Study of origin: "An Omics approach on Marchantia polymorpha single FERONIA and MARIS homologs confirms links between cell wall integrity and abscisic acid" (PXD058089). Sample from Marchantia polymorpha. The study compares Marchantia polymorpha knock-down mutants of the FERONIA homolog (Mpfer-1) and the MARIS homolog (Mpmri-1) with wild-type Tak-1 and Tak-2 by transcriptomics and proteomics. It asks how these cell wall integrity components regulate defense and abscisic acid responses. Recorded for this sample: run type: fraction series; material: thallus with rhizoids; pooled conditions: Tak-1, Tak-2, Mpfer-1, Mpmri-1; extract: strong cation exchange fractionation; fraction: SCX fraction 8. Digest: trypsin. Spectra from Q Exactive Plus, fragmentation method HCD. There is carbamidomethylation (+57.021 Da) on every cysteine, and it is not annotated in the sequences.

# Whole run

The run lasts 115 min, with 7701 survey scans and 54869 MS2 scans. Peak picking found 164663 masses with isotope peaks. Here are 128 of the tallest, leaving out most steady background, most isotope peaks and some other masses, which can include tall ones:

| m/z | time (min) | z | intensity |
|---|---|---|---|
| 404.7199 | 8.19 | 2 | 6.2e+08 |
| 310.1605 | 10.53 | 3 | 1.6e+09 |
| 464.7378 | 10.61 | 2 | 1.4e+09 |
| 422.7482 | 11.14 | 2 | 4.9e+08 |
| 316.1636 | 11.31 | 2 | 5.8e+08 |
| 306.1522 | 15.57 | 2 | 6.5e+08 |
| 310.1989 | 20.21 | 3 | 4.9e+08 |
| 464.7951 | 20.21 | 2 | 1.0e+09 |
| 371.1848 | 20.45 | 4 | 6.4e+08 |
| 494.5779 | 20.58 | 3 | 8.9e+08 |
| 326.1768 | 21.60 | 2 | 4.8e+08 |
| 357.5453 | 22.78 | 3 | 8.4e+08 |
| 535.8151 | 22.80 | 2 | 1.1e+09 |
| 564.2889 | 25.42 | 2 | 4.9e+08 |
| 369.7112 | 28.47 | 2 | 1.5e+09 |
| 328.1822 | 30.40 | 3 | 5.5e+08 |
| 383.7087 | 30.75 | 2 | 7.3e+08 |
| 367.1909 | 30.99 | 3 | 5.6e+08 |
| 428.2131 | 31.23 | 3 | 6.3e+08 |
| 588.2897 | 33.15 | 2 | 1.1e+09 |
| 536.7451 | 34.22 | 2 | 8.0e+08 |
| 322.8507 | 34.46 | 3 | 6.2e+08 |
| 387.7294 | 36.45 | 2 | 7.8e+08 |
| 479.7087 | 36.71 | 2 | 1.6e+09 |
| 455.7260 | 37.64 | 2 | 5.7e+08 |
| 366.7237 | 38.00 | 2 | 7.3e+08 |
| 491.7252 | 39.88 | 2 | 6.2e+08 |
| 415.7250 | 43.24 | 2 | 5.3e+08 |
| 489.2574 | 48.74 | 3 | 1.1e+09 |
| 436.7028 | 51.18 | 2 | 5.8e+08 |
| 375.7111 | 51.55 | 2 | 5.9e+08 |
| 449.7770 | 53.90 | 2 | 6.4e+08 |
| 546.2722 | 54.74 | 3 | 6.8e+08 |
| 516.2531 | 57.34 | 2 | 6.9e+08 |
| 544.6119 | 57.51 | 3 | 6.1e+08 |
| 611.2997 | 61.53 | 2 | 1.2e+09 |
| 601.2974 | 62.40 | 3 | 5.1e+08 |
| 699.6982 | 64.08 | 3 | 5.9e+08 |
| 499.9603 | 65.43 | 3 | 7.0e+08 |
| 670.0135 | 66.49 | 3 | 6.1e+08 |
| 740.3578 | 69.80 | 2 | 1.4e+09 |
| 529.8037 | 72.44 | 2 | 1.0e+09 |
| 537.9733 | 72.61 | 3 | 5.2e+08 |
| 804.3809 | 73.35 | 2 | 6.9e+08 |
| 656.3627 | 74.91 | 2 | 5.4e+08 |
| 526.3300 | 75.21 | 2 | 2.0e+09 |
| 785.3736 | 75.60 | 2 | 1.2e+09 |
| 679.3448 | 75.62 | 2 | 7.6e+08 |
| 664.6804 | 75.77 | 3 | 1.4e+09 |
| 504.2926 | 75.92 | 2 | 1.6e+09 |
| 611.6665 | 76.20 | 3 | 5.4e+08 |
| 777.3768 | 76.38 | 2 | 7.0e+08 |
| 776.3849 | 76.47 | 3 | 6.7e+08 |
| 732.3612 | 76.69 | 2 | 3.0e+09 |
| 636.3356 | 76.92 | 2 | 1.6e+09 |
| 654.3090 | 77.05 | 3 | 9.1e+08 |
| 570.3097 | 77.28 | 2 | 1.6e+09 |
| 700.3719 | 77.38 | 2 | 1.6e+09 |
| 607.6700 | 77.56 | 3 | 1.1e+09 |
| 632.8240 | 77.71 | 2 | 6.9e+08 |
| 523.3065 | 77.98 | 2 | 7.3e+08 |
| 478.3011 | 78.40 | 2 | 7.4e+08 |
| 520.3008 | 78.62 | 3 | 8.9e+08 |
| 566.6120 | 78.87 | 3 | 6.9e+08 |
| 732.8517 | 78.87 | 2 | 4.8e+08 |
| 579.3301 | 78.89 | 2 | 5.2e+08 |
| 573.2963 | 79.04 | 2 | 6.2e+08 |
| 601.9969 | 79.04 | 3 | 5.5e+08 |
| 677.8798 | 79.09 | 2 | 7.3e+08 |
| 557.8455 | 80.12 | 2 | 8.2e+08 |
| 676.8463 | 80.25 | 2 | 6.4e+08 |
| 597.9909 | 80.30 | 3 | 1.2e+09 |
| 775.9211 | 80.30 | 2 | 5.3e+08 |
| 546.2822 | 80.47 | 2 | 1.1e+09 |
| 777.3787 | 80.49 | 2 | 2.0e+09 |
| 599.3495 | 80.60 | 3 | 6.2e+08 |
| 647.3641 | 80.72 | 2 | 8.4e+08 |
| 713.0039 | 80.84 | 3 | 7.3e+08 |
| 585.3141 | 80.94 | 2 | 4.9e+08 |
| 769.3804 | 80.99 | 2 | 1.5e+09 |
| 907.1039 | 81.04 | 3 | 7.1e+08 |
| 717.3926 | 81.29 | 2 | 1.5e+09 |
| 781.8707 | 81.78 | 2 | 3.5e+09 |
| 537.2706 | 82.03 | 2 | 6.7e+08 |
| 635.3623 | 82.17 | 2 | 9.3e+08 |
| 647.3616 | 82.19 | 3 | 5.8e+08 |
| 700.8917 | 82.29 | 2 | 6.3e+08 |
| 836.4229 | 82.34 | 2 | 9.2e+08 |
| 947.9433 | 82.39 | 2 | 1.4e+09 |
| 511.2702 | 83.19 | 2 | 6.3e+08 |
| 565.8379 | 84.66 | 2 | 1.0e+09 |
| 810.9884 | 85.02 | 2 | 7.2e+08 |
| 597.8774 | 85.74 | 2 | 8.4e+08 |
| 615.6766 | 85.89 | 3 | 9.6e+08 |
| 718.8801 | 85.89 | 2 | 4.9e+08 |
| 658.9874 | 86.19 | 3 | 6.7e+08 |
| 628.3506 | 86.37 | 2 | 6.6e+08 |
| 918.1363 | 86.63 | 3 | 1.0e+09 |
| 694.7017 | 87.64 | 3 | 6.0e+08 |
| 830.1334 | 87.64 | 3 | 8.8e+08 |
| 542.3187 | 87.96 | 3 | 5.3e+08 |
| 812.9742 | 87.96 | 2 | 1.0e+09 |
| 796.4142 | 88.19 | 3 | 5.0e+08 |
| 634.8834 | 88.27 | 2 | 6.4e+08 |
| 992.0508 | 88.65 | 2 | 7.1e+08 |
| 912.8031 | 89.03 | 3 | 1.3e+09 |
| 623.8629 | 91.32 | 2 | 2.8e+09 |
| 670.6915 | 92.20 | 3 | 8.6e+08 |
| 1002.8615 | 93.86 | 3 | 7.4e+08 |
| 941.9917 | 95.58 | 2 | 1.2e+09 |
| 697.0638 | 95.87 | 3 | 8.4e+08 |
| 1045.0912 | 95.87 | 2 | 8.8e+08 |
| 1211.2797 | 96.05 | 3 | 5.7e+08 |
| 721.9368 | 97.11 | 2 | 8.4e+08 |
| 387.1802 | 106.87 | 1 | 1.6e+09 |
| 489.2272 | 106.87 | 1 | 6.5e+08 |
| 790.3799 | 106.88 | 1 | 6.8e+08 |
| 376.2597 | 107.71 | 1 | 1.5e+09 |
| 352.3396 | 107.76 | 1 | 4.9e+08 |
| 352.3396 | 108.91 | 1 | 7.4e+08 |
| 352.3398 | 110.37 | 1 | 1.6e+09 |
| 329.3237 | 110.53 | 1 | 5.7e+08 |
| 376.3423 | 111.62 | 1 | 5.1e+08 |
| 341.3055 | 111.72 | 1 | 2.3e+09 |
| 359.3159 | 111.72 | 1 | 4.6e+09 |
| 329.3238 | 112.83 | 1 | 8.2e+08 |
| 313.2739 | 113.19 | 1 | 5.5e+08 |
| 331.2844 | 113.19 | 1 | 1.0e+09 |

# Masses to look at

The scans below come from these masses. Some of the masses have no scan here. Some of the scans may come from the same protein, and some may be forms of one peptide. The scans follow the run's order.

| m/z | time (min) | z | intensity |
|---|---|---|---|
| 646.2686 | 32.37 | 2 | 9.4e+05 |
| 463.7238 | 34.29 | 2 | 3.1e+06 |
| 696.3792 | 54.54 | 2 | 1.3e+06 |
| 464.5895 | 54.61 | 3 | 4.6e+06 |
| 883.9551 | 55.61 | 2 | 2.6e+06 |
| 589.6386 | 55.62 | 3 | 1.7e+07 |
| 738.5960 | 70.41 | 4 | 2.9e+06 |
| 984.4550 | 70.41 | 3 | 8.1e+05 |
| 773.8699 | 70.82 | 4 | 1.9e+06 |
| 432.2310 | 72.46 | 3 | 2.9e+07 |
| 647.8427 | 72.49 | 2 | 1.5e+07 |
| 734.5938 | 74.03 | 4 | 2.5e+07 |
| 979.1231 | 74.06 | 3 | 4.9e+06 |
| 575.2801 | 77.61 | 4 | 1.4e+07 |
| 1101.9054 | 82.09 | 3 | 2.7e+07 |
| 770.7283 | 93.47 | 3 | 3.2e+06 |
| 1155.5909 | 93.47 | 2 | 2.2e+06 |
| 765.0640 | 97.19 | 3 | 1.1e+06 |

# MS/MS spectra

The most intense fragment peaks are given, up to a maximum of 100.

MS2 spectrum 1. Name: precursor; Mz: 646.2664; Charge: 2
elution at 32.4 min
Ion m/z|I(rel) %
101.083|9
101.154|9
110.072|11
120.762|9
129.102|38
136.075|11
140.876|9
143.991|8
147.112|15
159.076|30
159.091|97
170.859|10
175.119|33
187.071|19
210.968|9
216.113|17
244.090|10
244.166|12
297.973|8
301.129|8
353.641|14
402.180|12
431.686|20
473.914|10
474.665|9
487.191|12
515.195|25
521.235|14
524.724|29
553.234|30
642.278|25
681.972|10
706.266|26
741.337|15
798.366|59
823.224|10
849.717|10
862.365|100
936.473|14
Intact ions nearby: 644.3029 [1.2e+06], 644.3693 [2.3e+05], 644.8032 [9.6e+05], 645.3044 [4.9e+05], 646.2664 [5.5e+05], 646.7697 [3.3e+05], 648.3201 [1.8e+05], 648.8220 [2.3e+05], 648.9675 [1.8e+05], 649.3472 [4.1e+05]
Candidate peptides:
1. DAGWGVM(ox)CSHR (prob. 55%)
Source protein: phosphopyruvate hydratase (Mp_7g03450, A0AAF6BVR8), if the peptide is right
Ion assignments: 110.072 (imm H) | 159.076 (a2) | 159.091 (imm W) | 175.119 (y1) | 187.071 (b2) | 244.090 (b3) | 301.129 (internal GWG) | 353.641 (y5(2+)) | 431.686 (y7(2+)) | 487.191 (b5) | 521.235 (y9-CH4SO(2+)) | 524.724 (y8(2+)) | 553.234 (y9(2+)) | 642.278 (y5-CH4SO) | 706.266 (y5) | 798.366 (y7-CH4SO) | 862.365 (y7)

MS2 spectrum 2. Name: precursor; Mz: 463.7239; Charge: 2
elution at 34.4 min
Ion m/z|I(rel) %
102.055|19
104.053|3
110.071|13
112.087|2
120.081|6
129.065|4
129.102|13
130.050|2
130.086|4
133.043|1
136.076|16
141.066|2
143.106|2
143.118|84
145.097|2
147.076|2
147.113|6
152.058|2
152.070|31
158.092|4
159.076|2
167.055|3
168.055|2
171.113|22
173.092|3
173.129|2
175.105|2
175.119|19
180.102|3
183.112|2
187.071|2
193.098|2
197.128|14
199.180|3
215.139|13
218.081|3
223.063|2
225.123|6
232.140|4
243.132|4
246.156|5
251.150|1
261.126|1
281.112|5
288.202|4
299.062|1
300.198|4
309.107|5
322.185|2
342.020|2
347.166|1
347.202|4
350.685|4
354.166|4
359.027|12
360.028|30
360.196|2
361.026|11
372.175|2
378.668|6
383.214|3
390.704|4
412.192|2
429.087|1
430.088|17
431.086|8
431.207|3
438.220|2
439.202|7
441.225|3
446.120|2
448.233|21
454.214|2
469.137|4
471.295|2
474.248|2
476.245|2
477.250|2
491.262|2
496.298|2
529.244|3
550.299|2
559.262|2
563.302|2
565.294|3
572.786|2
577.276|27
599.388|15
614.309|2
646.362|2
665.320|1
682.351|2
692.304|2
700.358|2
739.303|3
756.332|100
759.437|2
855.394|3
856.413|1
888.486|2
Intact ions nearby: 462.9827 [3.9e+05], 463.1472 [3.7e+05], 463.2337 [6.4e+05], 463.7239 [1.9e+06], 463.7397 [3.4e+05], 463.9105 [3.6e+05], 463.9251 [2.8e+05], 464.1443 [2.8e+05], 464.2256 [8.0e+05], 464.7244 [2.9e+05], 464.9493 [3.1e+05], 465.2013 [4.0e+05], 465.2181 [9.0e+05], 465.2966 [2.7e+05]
Candidate peptides: not identified

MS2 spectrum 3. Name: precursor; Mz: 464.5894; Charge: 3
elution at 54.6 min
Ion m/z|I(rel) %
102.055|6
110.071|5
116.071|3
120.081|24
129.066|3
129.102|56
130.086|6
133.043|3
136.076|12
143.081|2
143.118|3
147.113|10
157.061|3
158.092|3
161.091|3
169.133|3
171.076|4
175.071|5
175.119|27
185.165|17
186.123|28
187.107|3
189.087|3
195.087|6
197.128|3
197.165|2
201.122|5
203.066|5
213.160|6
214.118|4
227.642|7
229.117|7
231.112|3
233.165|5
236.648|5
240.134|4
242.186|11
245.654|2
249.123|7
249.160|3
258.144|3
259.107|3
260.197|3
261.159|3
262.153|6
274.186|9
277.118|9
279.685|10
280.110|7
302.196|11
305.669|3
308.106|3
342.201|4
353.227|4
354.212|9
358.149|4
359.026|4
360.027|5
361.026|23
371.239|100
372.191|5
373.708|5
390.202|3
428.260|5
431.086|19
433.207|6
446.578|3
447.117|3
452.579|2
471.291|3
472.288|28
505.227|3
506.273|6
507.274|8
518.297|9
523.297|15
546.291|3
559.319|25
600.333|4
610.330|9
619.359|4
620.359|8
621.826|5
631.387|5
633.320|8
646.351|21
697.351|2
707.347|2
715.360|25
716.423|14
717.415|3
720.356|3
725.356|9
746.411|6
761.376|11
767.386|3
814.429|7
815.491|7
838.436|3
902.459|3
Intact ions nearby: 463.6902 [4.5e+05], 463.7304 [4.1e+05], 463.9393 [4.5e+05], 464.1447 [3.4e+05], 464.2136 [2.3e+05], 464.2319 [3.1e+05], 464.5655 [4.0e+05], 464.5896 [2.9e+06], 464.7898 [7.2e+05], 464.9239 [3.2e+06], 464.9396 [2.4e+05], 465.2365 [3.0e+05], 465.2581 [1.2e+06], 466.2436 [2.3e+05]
Candidate peptides:
1. LKEFLDSSTPVR (prob. 98%)
Source protein: Uncharacterized protein (Mp_1g11190, A0AAF6ANX7)
Ion assignments: 102.055 (imm E) | 120.081 (imm F) | 157.061 (internal SS-H2O) | 158.092 (y1-NH3) | 161.091 (internal ST-CO) | 169.133 (internal PV-CO) | 171.076 (internal ST-H2O) | 175.071 (internal SS) | 175.119 (y1) | 186.123 (y3(2+)) | 189.087 (internal ST) | 197.128 (internal PV) | 201.122 (internal LD-CO) | 203.066 (internal DS) | 227.642 (y4-H2O(2+)) | 229.117 (internal LD) | 233.165 (internal FL-CO) | 236.648 (y4(2+)) | 240.134 (internal KE-H2O) | 242.186 (b2) | 249.123 (internal EF-CO) | 258.144 (internal KE) | 259.107 (internal EF-H2O) | 261.159 (internal FL) | 274.186 (y2) | 277.118 (internal EF) | 353.227 (y3-H2O) | 354.212 (y3-NH3) | 371.239 (y3) | 372.191 (y7-H2O(2+)) | 373.708 (b6(2+)) | 390.202 (internal EFL) | 472.288 (y4) | 505.227 (internal EFLD) | 518.297 (b4) | 559.319 (y5) | 631.387 (b5) | 646.351 (y6) | 746.411 (b6) | 761.376 (y7) | 902.459 (b8-H2O)

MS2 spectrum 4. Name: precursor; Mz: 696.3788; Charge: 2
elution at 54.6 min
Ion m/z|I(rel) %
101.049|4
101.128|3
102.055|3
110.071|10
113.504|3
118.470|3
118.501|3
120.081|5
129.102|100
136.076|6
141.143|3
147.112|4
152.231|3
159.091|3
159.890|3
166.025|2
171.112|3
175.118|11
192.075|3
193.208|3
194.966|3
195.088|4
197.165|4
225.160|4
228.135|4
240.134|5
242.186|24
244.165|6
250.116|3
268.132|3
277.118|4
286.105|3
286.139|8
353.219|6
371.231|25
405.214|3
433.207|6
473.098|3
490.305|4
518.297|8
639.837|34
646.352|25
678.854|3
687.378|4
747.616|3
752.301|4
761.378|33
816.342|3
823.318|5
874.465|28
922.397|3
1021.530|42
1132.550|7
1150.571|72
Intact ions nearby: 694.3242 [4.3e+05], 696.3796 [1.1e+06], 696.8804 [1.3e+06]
Same neutral mass as scan 3, in a different charge state and at about the same time. The peaks in common include scan 3's b2, b4, y1, y6 and y7.
Candidate peptides:
1. LKEFLDSSTPVR (prob. 99%)
Source protein: Uncharacterized protein (Mp_1g11190, A0AAF6ANX7)
Ion assignments: 102.055 (imm E) | 120.081 (imm F) | 175.118 (y1) | 225.160 (b2-NH3) | 242.186 (b2) | 277.118 (internal EF) | 286.139 (internal STP) | 353.219 (b3-H2O) | 371.231 (b3) | 405.214 (internal KEF) | 490.305 (a4) | 518.297 (b4) | 639.837 (y11(2+)) | 646.352 (y6) | 687.378 (prec-H2O(2+)) | 761.378 (y7) | 874.465 (y8) | 1021.530 (b9) | 1132.550 (y10-H2O) | 1150.571 (y10)

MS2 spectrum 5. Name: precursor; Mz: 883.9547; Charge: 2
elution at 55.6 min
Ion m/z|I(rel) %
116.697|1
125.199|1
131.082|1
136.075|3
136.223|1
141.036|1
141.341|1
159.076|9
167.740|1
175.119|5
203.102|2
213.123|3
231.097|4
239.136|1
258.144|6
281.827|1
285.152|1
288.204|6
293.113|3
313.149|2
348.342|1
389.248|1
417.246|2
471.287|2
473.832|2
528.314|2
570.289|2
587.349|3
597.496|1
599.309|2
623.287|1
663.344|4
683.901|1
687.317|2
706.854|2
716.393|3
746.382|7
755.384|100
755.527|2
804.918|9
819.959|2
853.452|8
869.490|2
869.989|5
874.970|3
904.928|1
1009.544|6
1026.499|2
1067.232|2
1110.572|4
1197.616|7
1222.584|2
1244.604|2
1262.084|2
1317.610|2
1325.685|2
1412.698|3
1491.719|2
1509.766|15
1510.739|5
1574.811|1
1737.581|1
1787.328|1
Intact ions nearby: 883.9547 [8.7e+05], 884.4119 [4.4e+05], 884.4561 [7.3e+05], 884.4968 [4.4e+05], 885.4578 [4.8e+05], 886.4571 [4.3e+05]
Candidate peptides:
1. SAVPSGASTGVHEAVELR (prob. 99%)
Source protein: phosphopyruvate hydratase (Mp_7g03450, A0AAF6BVR8)
Ion assignments: 131.082 (a2) | 159.076 (b2) | 175.119 (y1) | 258.144 (b3) | 288.204 (y2) | 313.149 (internal PSGA) | 417.246 (y3) | 570.289 (b7) | 587.349 (y5) | 599.309 (y11(2+)) | 663.344 (y13(2+)) | 706.854 (y14(2+)) | 716.393 (y6) | 746.382 (y15-H2O(2+)) | 755.384 (y15(2+)) | 804.918 (y16(2+)) | 853.452 (y7) | 1009.544 (y9) | 1110.572 (y10) | 1197.616 (y11) | 1325.685 (y13) | 1412.698 (y14) | 1509.766 (y15)

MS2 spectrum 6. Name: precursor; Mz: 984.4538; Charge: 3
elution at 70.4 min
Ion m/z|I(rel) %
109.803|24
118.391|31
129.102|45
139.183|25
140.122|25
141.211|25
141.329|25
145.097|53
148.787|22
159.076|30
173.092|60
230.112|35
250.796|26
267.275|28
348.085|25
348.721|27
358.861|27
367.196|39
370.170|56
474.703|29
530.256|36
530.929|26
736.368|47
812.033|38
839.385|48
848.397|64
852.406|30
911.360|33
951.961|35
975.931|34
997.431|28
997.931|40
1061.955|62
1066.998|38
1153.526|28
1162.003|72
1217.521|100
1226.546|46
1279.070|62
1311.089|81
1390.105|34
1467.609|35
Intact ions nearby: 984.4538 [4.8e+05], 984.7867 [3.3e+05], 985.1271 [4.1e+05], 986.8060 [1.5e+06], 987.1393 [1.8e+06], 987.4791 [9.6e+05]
Candidate peptides:
1. TAGTGIQTVESGHQDVVHDVQM(ox)DYYGK (prob. 90%)
Source protein: Uncharacterized protein (AXG93_1520s1340, A0A176VGI3)
Ion assignments: 129.102 (y1-H2O) | 145.097 (a2) | 173.092 (b2) | 230.112 (b3) | 367.196 (y3) | 370.170 (b5-H2O) | 530.256 (y4) | 997.431 (y17(2+)) | 997.931 (y17(2+) isotope) | 1061.955 (y18(2+)) | 1162.003 (y20(2+)) | 1217.521 (y21-NH3(2+)) | 1311.089 (y23(2+))

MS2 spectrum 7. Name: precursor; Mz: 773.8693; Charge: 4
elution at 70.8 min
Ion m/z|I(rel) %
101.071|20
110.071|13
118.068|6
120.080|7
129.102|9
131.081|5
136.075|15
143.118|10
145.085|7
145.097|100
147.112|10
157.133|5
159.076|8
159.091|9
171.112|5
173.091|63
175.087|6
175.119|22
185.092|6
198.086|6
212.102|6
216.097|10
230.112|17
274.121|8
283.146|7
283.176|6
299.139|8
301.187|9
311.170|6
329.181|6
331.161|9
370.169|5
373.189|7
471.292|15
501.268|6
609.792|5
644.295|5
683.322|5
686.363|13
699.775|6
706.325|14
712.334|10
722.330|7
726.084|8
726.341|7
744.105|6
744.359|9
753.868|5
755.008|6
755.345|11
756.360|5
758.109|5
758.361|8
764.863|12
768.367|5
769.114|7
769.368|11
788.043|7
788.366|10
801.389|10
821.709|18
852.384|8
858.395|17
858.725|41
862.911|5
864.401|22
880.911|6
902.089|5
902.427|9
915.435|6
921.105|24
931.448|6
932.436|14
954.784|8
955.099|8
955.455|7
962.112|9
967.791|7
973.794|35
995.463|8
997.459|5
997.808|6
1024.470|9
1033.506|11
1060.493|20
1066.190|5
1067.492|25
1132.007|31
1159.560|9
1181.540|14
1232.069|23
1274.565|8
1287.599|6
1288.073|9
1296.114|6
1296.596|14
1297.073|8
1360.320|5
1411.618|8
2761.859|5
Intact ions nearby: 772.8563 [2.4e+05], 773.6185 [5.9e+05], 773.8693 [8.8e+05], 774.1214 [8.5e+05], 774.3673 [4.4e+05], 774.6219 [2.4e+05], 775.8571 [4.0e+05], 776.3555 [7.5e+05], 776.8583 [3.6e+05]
Candidate peptides:
1. TAGTGIQTVESGHQDVVHDVQMDYYGKR picked at isotope +1 (prob. 98%)
Source protein: Uncharacterized protein (AXG93_1520s1340, A0A176VGI3)
Ion assignments: 101.071 (imm Q) | 110.071 (imm H) | 131.081 (internal GT-CO) | 136.075 (imm Y) | 143.118 (internal GI-CO) | 145.097 (a2) | 159.076 (internal GT) | 171.112 (internal GI) | 173.091 (b2) | 175.119 (y1) | 198.086 (internal GTG-H2O) | 212.102 (b3-H2O) | 216.097 (internal GTG) | 230.112 (b3) | 311.170 (internal QTV-H2O) | 329.181 (internal QTV) | 331.161 (b4) | 370.169 (b5-H2O) | 501.268 (b6) | 686.363 (y5) | 706.325 (y11(2+)) | 755.008 (y19(3+)) | 755.345 (y19(3+) isotope) | 769.114 (prec-H2O(4+)) | 769.368 (prec-NH3(4+)) | 788.043 (y20(3+)) | 801.389 (y6) | 821.709 (y21(3+)) | 862.911 (y14(2+)) | 864.401 (y22(3+)) | 902.089 (y23(3+)) | 902.427 (y23(3+) isotope) | 921.105 (y24(3+)) | 932.436 (y7) | 954.784 (y25(3+)) | 973.794 (y26(3+)) | 995.463 (y16(2+)) | 997.459 (y27(3+)) | 1060.493 (y8) | 1067.492 (y18(2+)) | 1132.007 (y19(2+)) | 1159.560 (y9) | 1181.540 (y20(2+)) | 1232.069 (y21(2+)) | 1274.565 (y10) | 1287.599 (y22-NH3(2+)) | 1296.114 (y22(2+)) | 1411.618 (y11)

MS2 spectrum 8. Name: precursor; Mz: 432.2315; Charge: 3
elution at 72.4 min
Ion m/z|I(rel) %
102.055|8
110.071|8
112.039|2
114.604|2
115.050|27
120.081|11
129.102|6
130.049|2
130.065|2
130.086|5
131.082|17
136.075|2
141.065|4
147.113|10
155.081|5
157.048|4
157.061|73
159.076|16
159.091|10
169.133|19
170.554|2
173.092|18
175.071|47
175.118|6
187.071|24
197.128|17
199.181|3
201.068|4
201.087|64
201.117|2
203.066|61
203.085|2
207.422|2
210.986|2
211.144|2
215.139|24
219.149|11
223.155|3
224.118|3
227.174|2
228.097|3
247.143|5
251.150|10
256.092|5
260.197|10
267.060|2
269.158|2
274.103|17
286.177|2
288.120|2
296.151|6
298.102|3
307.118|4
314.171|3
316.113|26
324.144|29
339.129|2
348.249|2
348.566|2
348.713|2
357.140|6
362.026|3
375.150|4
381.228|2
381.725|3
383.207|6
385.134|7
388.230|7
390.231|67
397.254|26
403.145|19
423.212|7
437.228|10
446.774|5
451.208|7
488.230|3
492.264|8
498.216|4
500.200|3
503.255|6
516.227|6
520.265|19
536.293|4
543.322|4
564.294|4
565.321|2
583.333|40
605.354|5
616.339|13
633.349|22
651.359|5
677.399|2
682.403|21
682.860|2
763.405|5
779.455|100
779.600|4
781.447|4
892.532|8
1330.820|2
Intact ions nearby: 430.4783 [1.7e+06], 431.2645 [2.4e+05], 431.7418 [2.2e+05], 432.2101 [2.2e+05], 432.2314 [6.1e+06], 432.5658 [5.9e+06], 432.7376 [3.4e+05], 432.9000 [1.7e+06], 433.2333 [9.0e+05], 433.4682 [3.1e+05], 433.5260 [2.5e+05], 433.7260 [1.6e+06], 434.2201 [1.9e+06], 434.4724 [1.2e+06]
Candidate peptides:
1. SDAEIPVWHLK (prob. 99%)
Source protein: Uncharacterized protein (Mp_1g11190, A0AAF6ANX7)
Ion assignments: 102.055 (imm E) | 110.071 (imm H) | 129.102 (y1-H2O) | 130.086 (y1-NH3) | 147.113 (y1) | 159.076 (internal DA-CO) | 159.091 (imm W) | 169.133 (internal PV-CO) | 173.092 (internal AE-CO) | 175.071 (a2) | 187.071 (internal DA) | 197.128 (internal PV) | 201.087 (internal AE) | 203.066 (b2) | 211.144 (internal IP) | 223.155 (internal HL-CO) | 251.150 (internal HL) | 256.092 (b3-H2O) | 260.197 (y2) | 274.103 (b3) | 296.151 (internal WH-CO) | 298.102 (internal DAE-H2O) | 314.171 (internal AEI) | 316.113 (internal DAE) | 324.144 (internal WH) | 375.150 (a4) | 383.207 (internal PVW) | 385.134 (b4-H2O) | 390.231 (y6(2+)) | 397.254 (y3) | 403.145 (b4) | 423.212 (internal VWH) | 437.228 (internal WHL) | 446.774 (y7(2+)) | 488.230 (a5) | 498.216 (b5-H2O) | 516.227 (b5) | 520.265 (internal PVWH) | 536.293 (internal VWHL) | 565.321 (y4-H2O) | 583.333 (y4) | 633.349 (internal PVWHL) | 682.403 (y5) | 779.455 (y6) | 892.532 (y7)

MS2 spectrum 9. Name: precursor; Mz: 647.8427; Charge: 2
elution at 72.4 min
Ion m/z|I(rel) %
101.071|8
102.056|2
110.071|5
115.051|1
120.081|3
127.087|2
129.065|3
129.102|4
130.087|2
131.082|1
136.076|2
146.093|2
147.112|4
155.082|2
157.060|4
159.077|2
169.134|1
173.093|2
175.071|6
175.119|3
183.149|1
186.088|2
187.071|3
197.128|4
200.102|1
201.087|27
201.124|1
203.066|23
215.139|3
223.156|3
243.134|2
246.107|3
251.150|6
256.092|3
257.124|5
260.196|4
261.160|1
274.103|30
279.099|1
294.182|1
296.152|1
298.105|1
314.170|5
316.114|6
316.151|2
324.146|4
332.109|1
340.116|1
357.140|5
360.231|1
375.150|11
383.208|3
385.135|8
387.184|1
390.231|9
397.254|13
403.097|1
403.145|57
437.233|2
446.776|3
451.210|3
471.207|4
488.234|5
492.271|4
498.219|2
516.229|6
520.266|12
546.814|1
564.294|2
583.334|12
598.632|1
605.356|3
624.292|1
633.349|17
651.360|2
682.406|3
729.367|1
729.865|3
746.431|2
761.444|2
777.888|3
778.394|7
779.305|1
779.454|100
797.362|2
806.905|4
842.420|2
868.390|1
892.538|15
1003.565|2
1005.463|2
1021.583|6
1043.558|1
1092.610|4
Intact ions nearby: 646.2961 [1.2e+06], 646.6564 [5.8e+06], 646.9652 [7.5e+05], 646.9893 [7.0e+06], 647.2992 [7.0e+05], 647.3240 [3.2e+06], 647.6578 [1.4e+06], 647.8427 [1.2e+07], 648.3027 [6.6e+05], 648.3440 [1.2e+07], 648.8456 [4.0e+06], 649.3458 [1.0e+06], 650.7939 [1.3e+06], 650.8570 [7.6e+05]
The same neutral mass as scan 8, at another charge and at about the same time. Recurring here: that scan's y2, y3, y4, y5, y6, y6(2+), y7 and y7(2+).
Candidate peptides:
1. SDAEIPVWHLK (prob. 99%)
Source protein: Uncharacterized protein (Mp_1g11190, A0AAF6ANX7)
Ion assignments: 102.056 (imm E) | 110.071 (imm H) | 129.102 (y1-H2O) | 130.087 (y1-NH3) | 147.112 (y1) | 159.077 (internal DA-CO) | 169.134 (internal PV-CO) | 173.093 (internal AE-CO) | 175.071 (a2) | 187.071 (internal DA) | 197.128 (internal PV) | 201.087 (internal AE) | 203.066 (b2) | 215.139 (internal EI-CO) | 223.156 (internal HL-CO) | 243.134 (internal EI) | 246.107 (a3) | 251.150 (internal HL) | 256.092 (b3-H2O) | 260.196 (y2) | 274.103 (b3) | 296.152 (internal WH-CO) | 298.105 (internal DAE-H2O) | 314.170 (internal AEI) | 316.114 (internal DAE) | 324.146 (internal WH) | 375.150 (a4) | 383.208 (internal PVW) | 385.135 (b4-H2O) | 390.231 (y6(2+)) | 397.254 (y3) | 403.145 (b4) | 446.776 (y7(2+)) | 488.234 (a5) | 498.219 (b5-H2O) | 516.229 (b5) | 520.266 (internal PVWH) | 546.814 (y9(2+)) | 583.334 (y4) | 633.349 (internal PVWHL) | 682.406 (y5) | 779.454 (y6) | 892.538 (y7) | 1003.565 (y8-H2O) | 1021.583 (y8) | 1092.610 (y9)

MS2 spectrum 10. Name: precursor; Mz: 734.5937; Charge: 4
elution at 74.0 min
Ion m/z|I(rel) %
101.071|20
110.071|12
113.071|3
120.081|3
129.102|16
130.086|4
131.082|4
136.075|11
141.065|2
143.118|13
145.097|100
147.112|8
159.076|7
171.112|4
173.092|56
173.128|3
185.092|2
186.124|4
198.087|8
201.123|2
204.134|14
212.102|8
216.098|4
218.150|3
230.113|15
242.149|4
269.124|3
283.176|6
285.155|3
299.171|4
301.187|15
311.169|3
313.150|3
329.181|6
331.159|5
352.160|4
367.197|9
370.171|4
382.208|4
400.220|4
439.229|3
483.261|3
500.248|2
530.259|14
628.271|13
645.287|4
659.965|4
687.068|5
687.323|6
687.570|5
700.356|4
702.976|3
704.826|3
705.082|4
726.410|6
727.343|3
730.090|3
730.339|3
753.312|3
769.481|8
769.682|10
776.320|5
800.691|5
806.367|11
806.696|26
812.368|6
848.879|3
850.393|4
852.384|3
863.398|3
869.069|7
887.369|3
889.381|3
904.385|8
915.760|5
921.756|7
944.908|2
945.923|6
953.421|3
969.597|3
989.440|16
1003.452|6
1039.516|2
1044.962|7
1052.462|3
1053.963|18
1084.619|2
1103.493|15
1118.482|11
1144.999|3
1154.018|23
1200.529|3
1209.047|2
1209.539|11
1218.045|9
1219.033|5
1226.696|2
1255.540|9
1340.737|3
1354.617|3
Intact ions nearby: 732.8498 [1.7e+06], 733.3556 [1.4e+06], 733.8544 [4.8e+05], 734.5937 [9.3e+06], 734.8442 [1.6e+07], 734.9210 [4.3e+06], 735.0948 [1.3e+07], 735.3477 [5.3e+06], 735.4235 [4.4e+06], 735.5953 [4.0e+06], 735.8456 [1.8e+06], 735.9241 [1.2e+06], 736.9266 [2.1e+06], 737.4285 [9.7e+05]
Compared with scan 6, the neutral mass is about 15.99 Da lighter. Shared peaks include that scan's b2, b3, y3 and y4. Moved by the same mass, divided by the ion's charge: scan 6's y17(2+) to 989.440, y18(2+) to 1053.963, y20(2+) to 1154.018.
Candidate peptides:
1. TAGTGIQTVESGHQDVVHDVQMDYYGK (prob. 99%)
Source protein: Uncharacterized protein (AXG93_1520s1340, A0A176VGI3)
Ion assignments: 101.071 (imm Q) | 110.071 (imm H) | 129.102 (y1-H2O) | 130.086 (y1-NH3) | 131.082 (internal GT-CO) | 136.075 (imm Y) | 141.065 (internal GT-H2O) | 143.118 (internal GI-CO) | 145.097 (a2) | 147.112 (y1) | 159.076 (internal GT) | 171.112 (internal GI) | 173.092 (b2) | 173.128 (internal TV-CO) | 186.124 (y2-H2O) | 198.087 (internal GTG-H2O) | 201.123 (internal TV) | 204.134 (y2) | 212.102 (b3-H2O) | 216.098 (internal GTG) | 230.113 (b3) | 242.149 (internal IQ) | 299.171 (internal GIQ) | 311.169 (internal QTV-H2O) | 313.150 (b4-H2O) | 329.181 (internal QTV) | 331.159 (b4) | 352.160 (internal VHD) | 367.197 (y3) | 370.171 (b5-H2O) | 400.220 (internal TGIQ) | 530.259 (y4) | 628.271 (y10(2+)) | 645.287 (y5) | 659.965 (y17(3+)) | 702.976 (y18(3+)) | 727.343 (y12(2+)) | 730.090 (prec-H2O(4+)) | 730.339 (prec-NH3(4+)) | 769.682 (y20(3+)) | 776.320 (y6) | 812.368 (y21(3+)) | 848.879 (y14(2+)) | 869.069 (y23(3+)) | 904.385 (y7) | 921.756 (y25(3+)) | 945.923 (y16(2+)) | 989.440 (y17(2+)) | 1003.452 (y8) | 1044.962 (y18-H2O(2+)) | 1053.963 (y18(2+)) | 1103.493 (y19(2+)) | 1118.482 (y9) | 1154.018 (y20(2+)) | 1209.047 (y21-H2O(2+)) | 1209.539 (y21-NH3(2+)) | 1218.045 (y21(2+)) | 1255.540 (y10) | 1354.617 (y11)
Likely co-fragmented peptide: KNAADSIPLELVAK, 2+, precursor 734.92. Ions: 218.150 (y2) | 500.248 (b5) | 700.356 (b7) | 769.481 (y7) | 969.597 (y9) | 1084.619 (y10) | 1226.696 (y12) | 1340.737 (y13)

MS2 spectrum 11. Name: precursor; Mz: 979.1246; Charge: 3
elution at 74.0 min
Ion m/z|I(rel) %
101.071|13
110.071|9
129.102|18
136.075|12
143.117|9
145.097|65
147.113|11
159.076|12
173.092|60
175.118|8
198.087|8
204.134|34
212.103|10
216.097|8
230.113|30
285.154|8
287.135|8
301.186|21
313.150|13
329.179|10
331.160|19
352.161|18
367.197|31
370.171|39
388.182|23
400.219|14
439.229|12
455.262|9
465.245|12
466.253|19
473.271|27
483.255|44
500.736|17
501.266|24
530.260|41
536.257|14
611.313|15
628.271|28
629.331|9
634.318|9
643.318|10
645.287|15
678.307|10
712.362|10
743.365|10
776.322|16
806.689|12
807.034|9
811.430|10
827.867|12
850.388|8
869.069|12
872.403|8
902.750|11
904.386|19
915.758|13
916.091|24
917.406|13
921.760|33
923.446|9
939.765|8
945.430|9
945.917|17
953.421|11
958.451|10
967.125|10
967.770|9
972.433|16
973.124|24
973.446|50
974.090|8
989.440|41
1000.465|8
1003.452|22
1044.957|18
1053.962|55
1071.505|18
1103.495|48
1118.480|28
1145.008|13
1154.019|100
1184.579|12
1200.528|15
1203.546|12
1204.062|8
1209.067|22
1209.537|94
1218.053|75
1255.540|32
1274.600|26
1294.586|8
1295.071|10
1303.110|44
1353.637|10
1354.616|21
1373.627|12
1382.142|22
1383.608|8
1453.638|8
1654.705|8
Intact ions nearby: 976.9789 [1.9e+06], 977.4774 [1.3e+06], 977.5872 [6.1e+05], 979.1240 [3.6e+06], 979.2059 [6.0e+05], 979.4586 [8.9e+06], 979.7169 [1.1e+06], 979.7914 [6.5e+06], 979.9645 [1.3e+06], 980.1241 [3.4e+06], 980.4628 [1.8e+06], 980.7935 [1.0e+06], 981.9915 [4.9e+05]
Same neutral mass as scan 10, at another charge and at about the same time. Shared peaks include that scan's y11, y16(2+), y17(2+), y18(2+), y19(2+), y20(2+), y21(2+) and y25(3+).
Candidate peptides:
1. TAGTGIQTVESGHQDVVHDVQMDYYGK (prob. 99%)
Source protein: Uncharacterized protein (AXG93_1520s1340, A0A176VGI3)
Ion assignments: 101.071 (imm Q) | 110.071 (imm H) | 129.102 (y1-H2O) | 136.075 (imm Y) | 145.097 (a2) | 147.113 (y1) | 159.076 (internal GT) | 173.092 (b2) | 198.087 (internal GTG-H2O) | 204.134 (y2) | 212.103 (b3-H2O) | 216.097 (internal GTG) | 230.113 (b3) | 287.135 (internal AGTG) | 313.150 (b4-H2O) | 329.179 (internal QTV) | 331.160 (b4) | 352.161 (internal VHD) | 367.197 (y3) | 370.171 (b5-H2O) | 388.182 (b5) | 400.219 (internal TGIQ) | 473.271 (a6) | 483.255 (b6-H2O) | 501.266 (b6) | 530.260 (y4) | 611.313 (b7-H2O) | 628.271 (y10(2+)) | 645.287 (y5) | 712.362 (b8-H2O) | 776.322 (y6) | 811.430 (b9-H2O) | 902.750 (y24(3+)) | 904.386 (y7) | 917.406 (y15(2+)) | 921.760 (y25(3+)) | 945.917 (y16(2+)) | 973.124 (prec-H2O(3+)) | 973.446 (prec-NH3(3+)) | 989.440 (y17(2+)) | 1003.452 (y8) | 1044.957 (y18-H2O(2+)) | 1053.962 (y18(2+)) | 1071.505 (b21-H2O(2+)) | 1103.495 (y19(2+)) | 1118.480 (y9) | 1145.008 (y20-H2O(2+)) | 1154.019 (y20(2+)) | 1203.546 (b23(2+)) | 1209.537 (y21-NH3(2+)) | 1218.053 (y21(2+)) | 1255.540 (y10) | 1274.600 (y22(2+)) | 1294.586 (y23-NH3(2+)) | 1303.110 (y23(2+)) | 1354.616 (y11) | 1373.627 (y25-NH3(2+)) | 1382.142 (y25(2+))

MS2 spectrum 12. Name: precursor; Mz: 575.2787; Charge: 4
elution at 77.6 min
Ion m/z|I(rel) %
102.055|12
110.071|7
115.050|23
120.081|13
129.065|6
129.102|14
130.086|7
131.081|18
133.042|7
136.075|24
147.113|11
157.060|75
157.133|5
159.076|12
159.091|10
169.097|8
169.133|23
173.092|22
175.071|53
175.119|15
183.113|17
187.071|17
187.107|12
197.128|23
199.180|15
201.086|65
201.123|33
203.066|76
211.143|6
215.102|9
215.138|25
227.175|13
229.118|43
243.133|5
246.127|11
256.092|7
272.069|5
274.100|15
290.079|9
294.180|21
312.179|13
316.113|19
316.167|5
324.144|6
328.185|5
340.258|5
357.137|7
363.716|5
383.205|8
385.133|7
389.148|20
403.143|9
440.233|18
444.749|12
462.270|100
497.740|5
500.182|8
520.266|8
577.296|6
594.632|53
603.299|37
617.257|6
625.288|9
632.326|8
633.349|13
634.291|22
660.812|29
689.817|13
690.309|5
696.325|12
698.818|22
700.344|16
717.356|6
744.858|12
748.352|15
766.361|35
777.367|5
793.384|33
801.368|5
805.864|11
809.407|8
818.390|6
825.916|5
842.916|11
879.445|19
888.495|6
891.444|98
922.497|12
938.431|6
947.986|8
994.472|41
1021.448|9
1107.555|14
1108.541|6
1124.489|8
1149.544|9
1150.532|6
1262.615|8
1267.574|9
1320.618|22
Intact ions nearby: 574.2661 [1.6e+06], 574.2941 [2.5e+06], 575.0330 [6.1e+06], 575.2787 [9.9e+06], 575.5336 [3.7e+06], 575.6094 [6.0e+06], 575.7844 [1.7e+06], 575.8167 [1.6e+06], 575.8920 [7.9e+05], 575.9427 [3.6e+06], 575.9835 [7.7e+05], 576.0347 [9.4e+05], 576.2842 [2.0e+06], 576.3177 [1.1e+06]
Candidate peptides:
1. SDAEIPVWHLKEDEADPAFK picked at isotope +1 (prob. 90%)
Source protein: Uncharacterized protein (Mp_1g11190, A0AAF6ANX7)
Ion assignments: 102.055 (imm E) | 110.071 (imm H) | 120.081 (imm F) | 129.102 (y1-H2O) | 130.086 (y1-NH3) | 147.113 (y1) | 159.091 (imm W) | 175.071 (a2) | 183.113 (y3(2+)) | 203.066 (b2) | 256.092 (b3-H2O) | 274.100 (b3) | 294.180 (y2) | 316.113 (internal DAE) | 316.167 (internal PAF) | 383.205 (internal PVW) | 385.133 (b4-H2O) | 403.143 (b4) | 462.270 (y4) | 520.266 (internal PVWH) | 577.296 (y5) | 594.632 (y15(3+)) | 632.326 (y16(3+)) | 633.349 (internal PVWHL) | 700.344 (y12(2+)) | 793.384 (y13(2+)) | 842.916 (y14(2+)) | 891.444 (y15(2+)) | 947.986 (y16(2+)) | 1021.448 (y9) | 1149.544 (y10) | 1262.615 (y11)

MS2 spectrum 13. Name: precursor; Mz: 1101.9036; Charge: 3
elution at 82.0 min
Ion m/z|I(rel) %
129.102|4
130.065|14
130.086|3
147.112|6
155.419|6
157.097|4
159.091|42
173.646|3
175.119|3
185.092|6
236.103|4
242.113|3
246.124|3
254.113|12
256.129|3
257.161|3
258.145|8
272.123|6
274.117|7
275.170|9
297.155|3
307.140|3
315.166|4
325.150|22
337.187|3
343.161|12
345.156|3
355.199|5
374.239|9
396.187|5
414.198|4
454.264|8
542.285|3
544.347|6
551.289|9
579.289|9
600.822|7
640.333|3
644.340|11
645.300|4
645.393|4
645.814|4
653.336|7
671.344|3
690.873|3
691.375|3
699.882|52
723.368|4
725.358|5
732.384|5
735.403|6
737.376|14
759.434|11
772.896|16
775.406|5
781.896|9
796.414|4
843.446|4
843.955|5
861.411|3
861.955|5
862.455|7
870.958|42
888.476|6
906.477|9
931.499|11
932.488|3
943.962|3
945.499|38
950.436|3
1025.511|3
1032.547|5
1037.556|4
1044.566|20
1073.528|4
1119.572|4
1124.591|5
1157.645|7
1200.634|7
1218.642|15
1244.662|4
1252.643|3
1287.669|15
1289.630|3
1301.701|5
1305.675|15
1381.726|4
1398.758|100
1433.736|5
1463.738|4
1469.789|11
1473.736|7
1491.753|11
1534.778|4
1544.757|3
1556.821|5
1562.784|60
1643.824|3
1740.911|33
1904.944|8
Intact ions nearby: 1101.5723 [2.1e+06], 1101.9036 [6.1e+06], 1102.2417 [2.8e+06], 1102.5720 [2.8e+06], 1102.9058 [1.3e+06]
Candidate peptides:
1. IEQAHPVGVTSVSWAPSSAPGSLVGENTGLVQK picked at isotope +1 (prob. 99%)
Source protein: Uncharacterized protein (AXG93_1520s1340, A0A176VGI3)
Ion assignments: 129.102 (y1-H2O) | 130.086 (y1-NH3) | 147.112 (y1) | 157.097 (internal VG) | 159.091 (imm W) | 185.092 (internal PS) | 242.113 (internal PGS) | 246.124 (internal SW-CO) | 254.113 (internal PSS-H2O) | 256.129 (internal APS) | 257.161 (y2-H2O) | 258.145 (y2-NH3) | 272.123 (internal PSS) | 274.117 (internal SW) | 275.170 (y2) | 343.161 (internal APSS) | 345.156 (internal SWA) | 355.199 (internal PGSL) | 374.239 (y3) | 454.264 (internal PVGVT) | 544.347 (y5) | 551.289 (b11-H2O(2+)) | 579.289 (b5) | 600.822 (b12-H2O(2+)) | 644.340 (b13-H2O(2+)) | 645.393 (y6) | 653.336 (b13(2+)) | 690.873 (y14-H2O(2+)) | 691.375 (y14-NH3(2+)) | 699.882 (y14(2+)) | 735.403 (y15(2+)) | 737.376 (b14-H2O(2+)) | 759.434 (y7) | 772.896 (b15-H2O(2+)) | 775.406 (b7) | 781.896 (b15(2+)) | 861.955 (y18-H2O(2+)) | 862.455 (y18-H2O(2+) isotope) | 870.958 (y18(2+)) | 888.476 (y8) | 906.477 (y19(2+)) | 931.499 (b9) | 943.962 (b19-H2O(2+)) | 945.499 (y9) | 1032.547 (b10) | 1044.566 (y10) | 1073.528 (b22(2+)) | 1119.572 (b11) | 1157.645 (y11) | 1200.634 (b12-H2O) | 1218.642 (b12) | 1287.669 (b13-H2O) | 1301.701 (y13) | 1305.675 (b13) | 1381.726 (y14-NH3) | 1398.758 (y14) | 1469.789 (y15) | 1473.736 (b14-H2O) | 1491.753 (b14) | 1556.821 (y16) | 1562.784 (b15) | 1740.911 (y18) | 1904.944 (b19)

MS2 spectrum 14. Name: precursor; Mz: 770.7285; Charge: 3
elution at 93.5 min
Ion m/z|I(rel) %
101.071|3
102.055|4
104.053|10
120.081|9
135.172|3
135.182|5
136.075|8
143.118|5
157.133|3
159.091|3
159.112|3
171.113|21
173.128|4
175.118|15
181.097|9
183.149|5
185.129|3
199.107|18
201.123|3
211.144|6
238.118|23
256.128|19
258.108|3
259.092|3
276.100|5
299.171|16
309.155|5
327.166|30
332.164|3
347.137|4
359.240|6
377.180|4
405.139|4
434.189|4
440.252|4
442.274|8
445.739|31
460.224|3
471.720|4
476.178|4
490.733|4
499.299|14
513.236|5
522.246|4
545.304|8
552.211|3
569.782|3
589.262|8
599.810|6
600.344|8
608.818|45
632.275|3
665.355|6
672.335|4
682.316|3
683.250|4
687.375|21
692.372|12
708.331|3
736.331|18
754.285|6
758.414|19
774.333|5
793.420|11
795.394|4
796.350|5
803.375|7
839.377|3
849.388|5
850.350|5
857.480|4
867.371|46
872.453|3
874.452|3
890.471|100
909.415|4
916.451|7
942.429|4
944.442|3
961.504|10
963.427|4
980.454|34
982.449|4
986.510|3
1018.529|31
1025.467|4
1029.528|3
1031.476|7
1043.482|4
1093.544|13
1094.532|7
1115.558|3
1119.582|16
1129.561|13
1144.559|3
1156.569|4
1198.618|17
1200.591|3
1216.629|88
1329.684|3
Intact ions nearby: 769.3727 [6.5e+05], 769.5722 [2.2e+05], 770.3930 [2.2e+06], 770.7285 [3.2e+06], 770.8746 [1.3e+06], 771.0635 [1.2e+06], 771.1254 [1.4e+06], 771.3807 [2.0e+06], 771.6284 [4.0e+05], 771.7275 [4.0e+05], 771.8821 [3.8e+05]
Candidate peptides:
1. LAM(ox)QEFMILPTGAPTFGEALR picked at isotope +1 (prob. 99%)
Source protein: phosphopyruvate hydratase (Mp_7g03450, A0AAF6BVR8)
Ion assignments: 101.071 (imm Q) | 102.055 (imm E) | 104.053 (imm M) | 120.081 (imm F) | 157.133 (a2) | 171.113 (internal PT-CO) | 175.118 (y1) | 181.097 (internal PT-H2O) | 183.149 (internal LP-CO) | 185.129 (b2) | 199.107 (internal PT) | 211.144 (internal LP) | 238.118 (internal PTG-H2O) | 256.128 (internal PTG) | 258.108 (internal QE) | 276.100 (internal M(ox)Q) | 327.166 (internal PTGA) | 332.164 (b3) | 347.137 (internal AM(ox)Q) | 359.240 (y3) | 445.739 (y8(2+)) | 460.224 (b4) | 476.178 (internal AM(ox)QE) | 545.304 (y5) | 552.211 (internal M(ox)QEF) | 589.262 (b5) | 599.810 (y12-H2O(2+)) | 608.818 (y12(2+)) | 665.355 (y13(2+)) | 672.335 (b6-CH4SO) | 692.372 (y6) | 736.331 (b6) | 793.420 (y7) | 803.375 (b7-CH4SO) | 839.377 (a7) | 850.350 (b7-NH3) | 867.371 (b7) | 872.453 (y8-H2O) | 890.471 (y8) | 916.451 (b8-CH4SO) | 961.504 (y9) | 963.427 (b8-NH3) | 980.454 (b8) | 1018.529 (y10) | 1093.544 (b9) | 1119.582 (y11) | 1198.618 (y12-H2O) | 1216.629 (y12)

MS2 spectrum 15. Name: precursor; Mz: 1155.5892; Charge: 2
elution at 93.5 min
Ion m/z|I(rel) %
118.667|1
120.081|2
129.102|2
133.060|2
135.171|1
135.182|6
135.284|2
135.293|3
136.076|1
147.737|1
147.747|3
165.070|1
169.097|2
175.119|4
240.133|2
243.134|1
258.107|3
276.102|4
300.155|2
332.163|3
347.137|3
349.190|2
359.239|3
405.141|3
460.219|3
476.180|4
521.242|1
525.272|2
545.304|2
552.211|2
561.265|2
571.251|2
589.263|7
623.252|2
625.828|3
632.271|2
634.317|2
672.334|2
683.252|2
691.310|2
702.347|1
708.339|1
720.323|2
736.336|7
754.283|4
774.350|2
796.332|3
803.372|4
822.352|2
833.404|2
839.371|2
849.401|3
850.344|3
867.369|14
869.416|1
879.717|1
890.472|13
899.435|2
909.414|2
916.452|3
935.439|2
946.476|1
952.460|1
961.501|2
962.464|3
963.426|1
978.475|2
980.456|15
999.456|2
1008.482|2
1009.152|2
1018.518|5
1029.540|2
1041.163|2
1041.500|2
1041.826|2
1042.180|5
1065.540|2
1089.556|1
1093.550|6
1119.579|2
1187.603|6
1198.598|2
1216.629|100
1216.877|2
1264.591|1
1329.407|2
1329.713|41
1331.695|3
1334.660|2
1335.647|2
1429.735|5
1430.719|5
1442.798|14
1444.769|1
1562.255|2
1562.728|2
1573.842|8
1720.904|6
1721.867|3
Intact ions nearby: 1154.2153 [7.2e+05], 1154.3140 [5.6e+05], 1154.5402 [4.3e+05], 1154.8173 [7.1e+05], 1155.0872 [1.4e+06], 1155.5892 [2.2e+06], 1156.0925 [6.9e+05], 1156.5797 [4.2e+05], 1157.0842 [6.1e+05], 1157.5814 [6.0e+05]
Candidate peptides:
1. LAM(ox)QEFMILPTGAPTFGEALR picked at isotope +1 (prob. 99%)
Source protein: phosphopyruvate hydratase (Mp_7g03450, A0AAF6BVR8)
Ion assignments: 120.081 (imm F) | 169.097 (internal AP) | 175.119 (y1) | 258.107 (internal QE) | 276.102 (internal M(ox)Q) | 332.163 (b3) | 347.137 (internal AM(ox)Q) | 359.239 (y3) | 405.141 (internal M(ox)QE) | 460.219 (b4) | 476.180 (internal AM(ox)QE) | 521.242 (internal EFMI) | 545.304 (y5) | 552.211 (internal M(ox)QEF) | 561.265 (a5) | 571.251 (b5-H2O) | 589.263 (b5) | 672.334 (b6-CH4SO) | 708.339 (a6) | 736.336 (b6) | 803.372 (b7-CH4SO) | 850.344 (b7-NH3) | 867.369 (b7) | 890.472 (y8) | 916.452 (b8-CH4SO) | 952.460 (a8) | 961.501 (y9) | 963.426 (b8-NH3) | 980.456 (b8) | 1029.540 (b9-CH4SO) | 1119.579 (y11) | 1216.629 (y12) | 1329.713 (y13) | 1442.798 (y14) | 1573.842 (y15) | 1720.904 (y16)

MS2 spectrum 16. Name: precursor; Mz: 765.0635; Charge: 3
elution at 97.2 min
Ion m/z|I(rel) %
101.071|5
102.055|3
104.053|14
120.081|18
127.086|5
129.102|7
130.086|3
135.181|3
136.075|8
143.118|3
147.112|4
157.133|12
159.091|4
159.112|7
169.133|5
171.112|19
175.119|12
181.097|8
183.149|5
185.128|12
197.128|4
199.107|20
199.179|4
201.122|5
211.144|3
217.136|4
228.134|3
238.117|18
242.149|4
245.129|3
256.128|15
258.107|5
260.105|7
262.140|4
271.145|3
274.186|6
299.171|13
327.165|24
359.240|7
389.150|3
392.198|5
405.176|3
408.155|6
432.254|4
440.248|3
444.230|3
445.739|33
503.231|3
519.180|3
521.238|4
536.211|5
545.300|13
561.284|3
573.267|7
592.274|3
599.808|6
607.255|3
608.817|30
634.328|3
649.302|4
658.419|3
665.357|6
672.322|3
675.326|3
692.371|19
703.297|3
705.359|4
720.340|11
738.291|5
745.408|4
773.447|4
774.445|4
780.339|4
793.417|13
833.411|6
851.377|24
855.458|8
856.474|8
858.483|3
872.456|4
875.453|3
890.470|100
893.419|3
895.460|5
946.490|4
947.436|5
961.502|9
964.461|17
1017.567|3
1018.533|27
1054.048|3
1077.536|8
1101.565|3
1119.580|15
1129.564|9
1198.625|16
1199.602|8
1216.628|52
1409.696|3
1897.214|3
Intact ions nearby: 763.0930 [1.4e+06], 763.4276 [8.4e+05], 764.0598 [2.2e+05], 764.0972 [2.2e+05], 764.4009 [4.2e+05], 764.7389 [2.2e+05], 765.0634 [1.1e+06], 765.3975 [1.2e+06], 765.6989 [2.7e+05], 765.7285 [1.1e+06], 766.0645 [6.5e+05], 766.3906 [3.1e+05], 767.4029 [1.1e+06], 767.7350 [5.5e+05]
Candidate peptides:
1. LAMQEFMILPTGAPTFGEALR (prob. 99%)
Source protein: phosphopyruvate hydratase (Mp_7g03450, A0AAF6BVR8)
Ion assignments: 101.071 (imm Q) | 102.055 (imm E) | 104.053 (imm M) | 120.081 (imm F) | 157.133 (a2) | 171.112 (internal PT-CO) | 175.119 (y1) | 181.097 (internal PT-H2O) | 183.149 (internal LP-CO) | 185.128 (b2) | 199.107 (internal PT) | 211.144 (internal LP) | 217.136 (internal MI-CO) | 238.117 (internal PTG-H2O) | 245.129 (internal MI) | 256.128 (internal PTG) | 258.107 (internal QE) | 260.105 (internal MQ) | 327.165 (internal PTGA) | 359.240 (y3) | 389.150 (internal MQE) | 392.198 (internal FMI) | 405.176 (internal QEF) | 408.155 (internal EFM) | 444.230 (b4) | 445.739 (y8(2+)) | 521.238 (internal EFMI) | 545.300 (y5) | 573.267 (b5) | 599.808 (y12-H2O(2+)) | 608.817 (y12(2+)) | 665.357 (y13(2+)) | 692.371 (y6) | 720.340 (b6) | 793.417 (y7) | 851.377 (b7) | 872.456 (y8-H2O) | 890.470 (y8) | 947.436 (b8-NH3) | 961.502 (y9) | 964.461 (b8) | 1018.533 (y10) | 1077.536 (b9) | 1101.565 (y11-H2O) | 1119.580 (y11) | 1198.625 (y12-H2O) | 1199.602 (y12-NH3) | 1216.628 (y12)

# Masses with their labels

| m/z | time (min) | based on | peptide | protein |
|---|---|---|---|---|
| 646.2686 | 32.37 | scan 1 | DAGWGVM(ox)CSHR (uncertain) | phosphopyruvate hydratase (A0AAF6BVR8), if the peptide is right |
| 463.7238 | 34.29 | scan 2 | unknown | - |
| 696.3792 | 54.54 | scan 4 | LKEFLDSSTPVR | Uncharacterized protein (A0AAF6ANX7) |
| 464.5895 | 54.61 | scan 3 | LKEFLDSSTPVR | Uncharacterized protein (A0AAF6ANX7) |
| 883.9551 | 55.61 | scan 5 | SAVPSGASTGVHEAVELR | phosphopyruvate hydratase (A0AAF6BVR8) |
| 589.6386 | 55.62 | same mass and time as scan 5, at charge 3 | SAVPSGASTGVHEAVELR | phosphopyruvate hydratase (A0AAF6BVR8) |
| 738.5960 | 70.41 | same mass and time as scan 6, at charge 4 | TAGTGIQTVESGHQDVVHDVQM(ox)DYYGK | Uncharacterized protein (A0A176VGI3) |
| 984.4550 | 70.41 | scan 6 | TAGTGIQTVESGHQDVVHDVQM(ox)DYYGK | Uncharacterized protein (A0A176VGI3) |
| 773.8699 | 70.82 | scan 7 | TAGTGIQTVESGHQDVVHDVQMDYYGKR picked at isotope +1 | Uncharacterized protein (A0A176VGI3) |
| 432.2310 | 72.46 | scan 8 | SDAEIPVWHLK | Uncharacterized protein (A0AAF6ANX7) |
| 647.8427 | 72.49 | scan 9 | SDAEIPVWHLK | Uncharacterized protein (A0AAF6ANX7) |
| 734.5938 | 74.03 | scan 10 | TAGTGIQTVESGHQDVVHDVQMDYYGK | Uncharacterized protein (A0A176VGI3) |
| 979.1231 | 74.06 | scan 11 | TAGTGIQTVESGHQDVVHDVQMDYYGK | Uncharacterized protein (A0A176VGI3) |
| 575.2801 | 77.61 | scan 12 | SDAEIPVWHLKEDEADPAFK picked at isotope +1 | Uncharacterized protein (A0AAF6ANX7) |
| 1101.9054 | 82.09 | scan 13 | IEQAHPVGVTSVSWAPSSAPGSLVGENTGLVQK picked at isotope +1 | Uncharacterized protein (A0A176VGI3) |
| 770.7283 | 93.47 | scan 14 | LAM(ox)QEFMILPTGAPTFGEALR picked at isotope +1 | phosphopyruvate hydratase (A0AAF6BVR8) |
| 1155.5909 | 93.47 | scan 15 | LAM(ox)QEFMILPTGAPTFGEALR picked at isotope +1 | phosphopyruvate hydratase (A0AAF6BVR8) |
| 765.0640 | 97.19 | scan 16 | LAMQEFMILPTGAPTFGEALR | phosphopyruvate hydratase (A0AAF6BVR8) |

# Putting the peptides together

- Scans 3, 4, 8, 9 and 12: 3 peptides of Uncharacterized protein (Mp_1g11190, A0AAF6ANX7). These scans cover residues 27-38 and 118-137 of its 168 residues.
- Scans 5, 14, 15 and 16: 2 peptides of phosphopyruvate hydratase (Mp_7g03450, A0AAF6BVR8). These scans cover residues 77-94 and 205-225 of its 493 residues. Scan 1 may belong here too.
- Scans 6, 7, 10, 11 and 13: 3 peptides of Uncharacterized protein (AXG93_1520s1340, A0A176VGI3). These scans cover residues 2-29 and 150-182 of its 335 residues.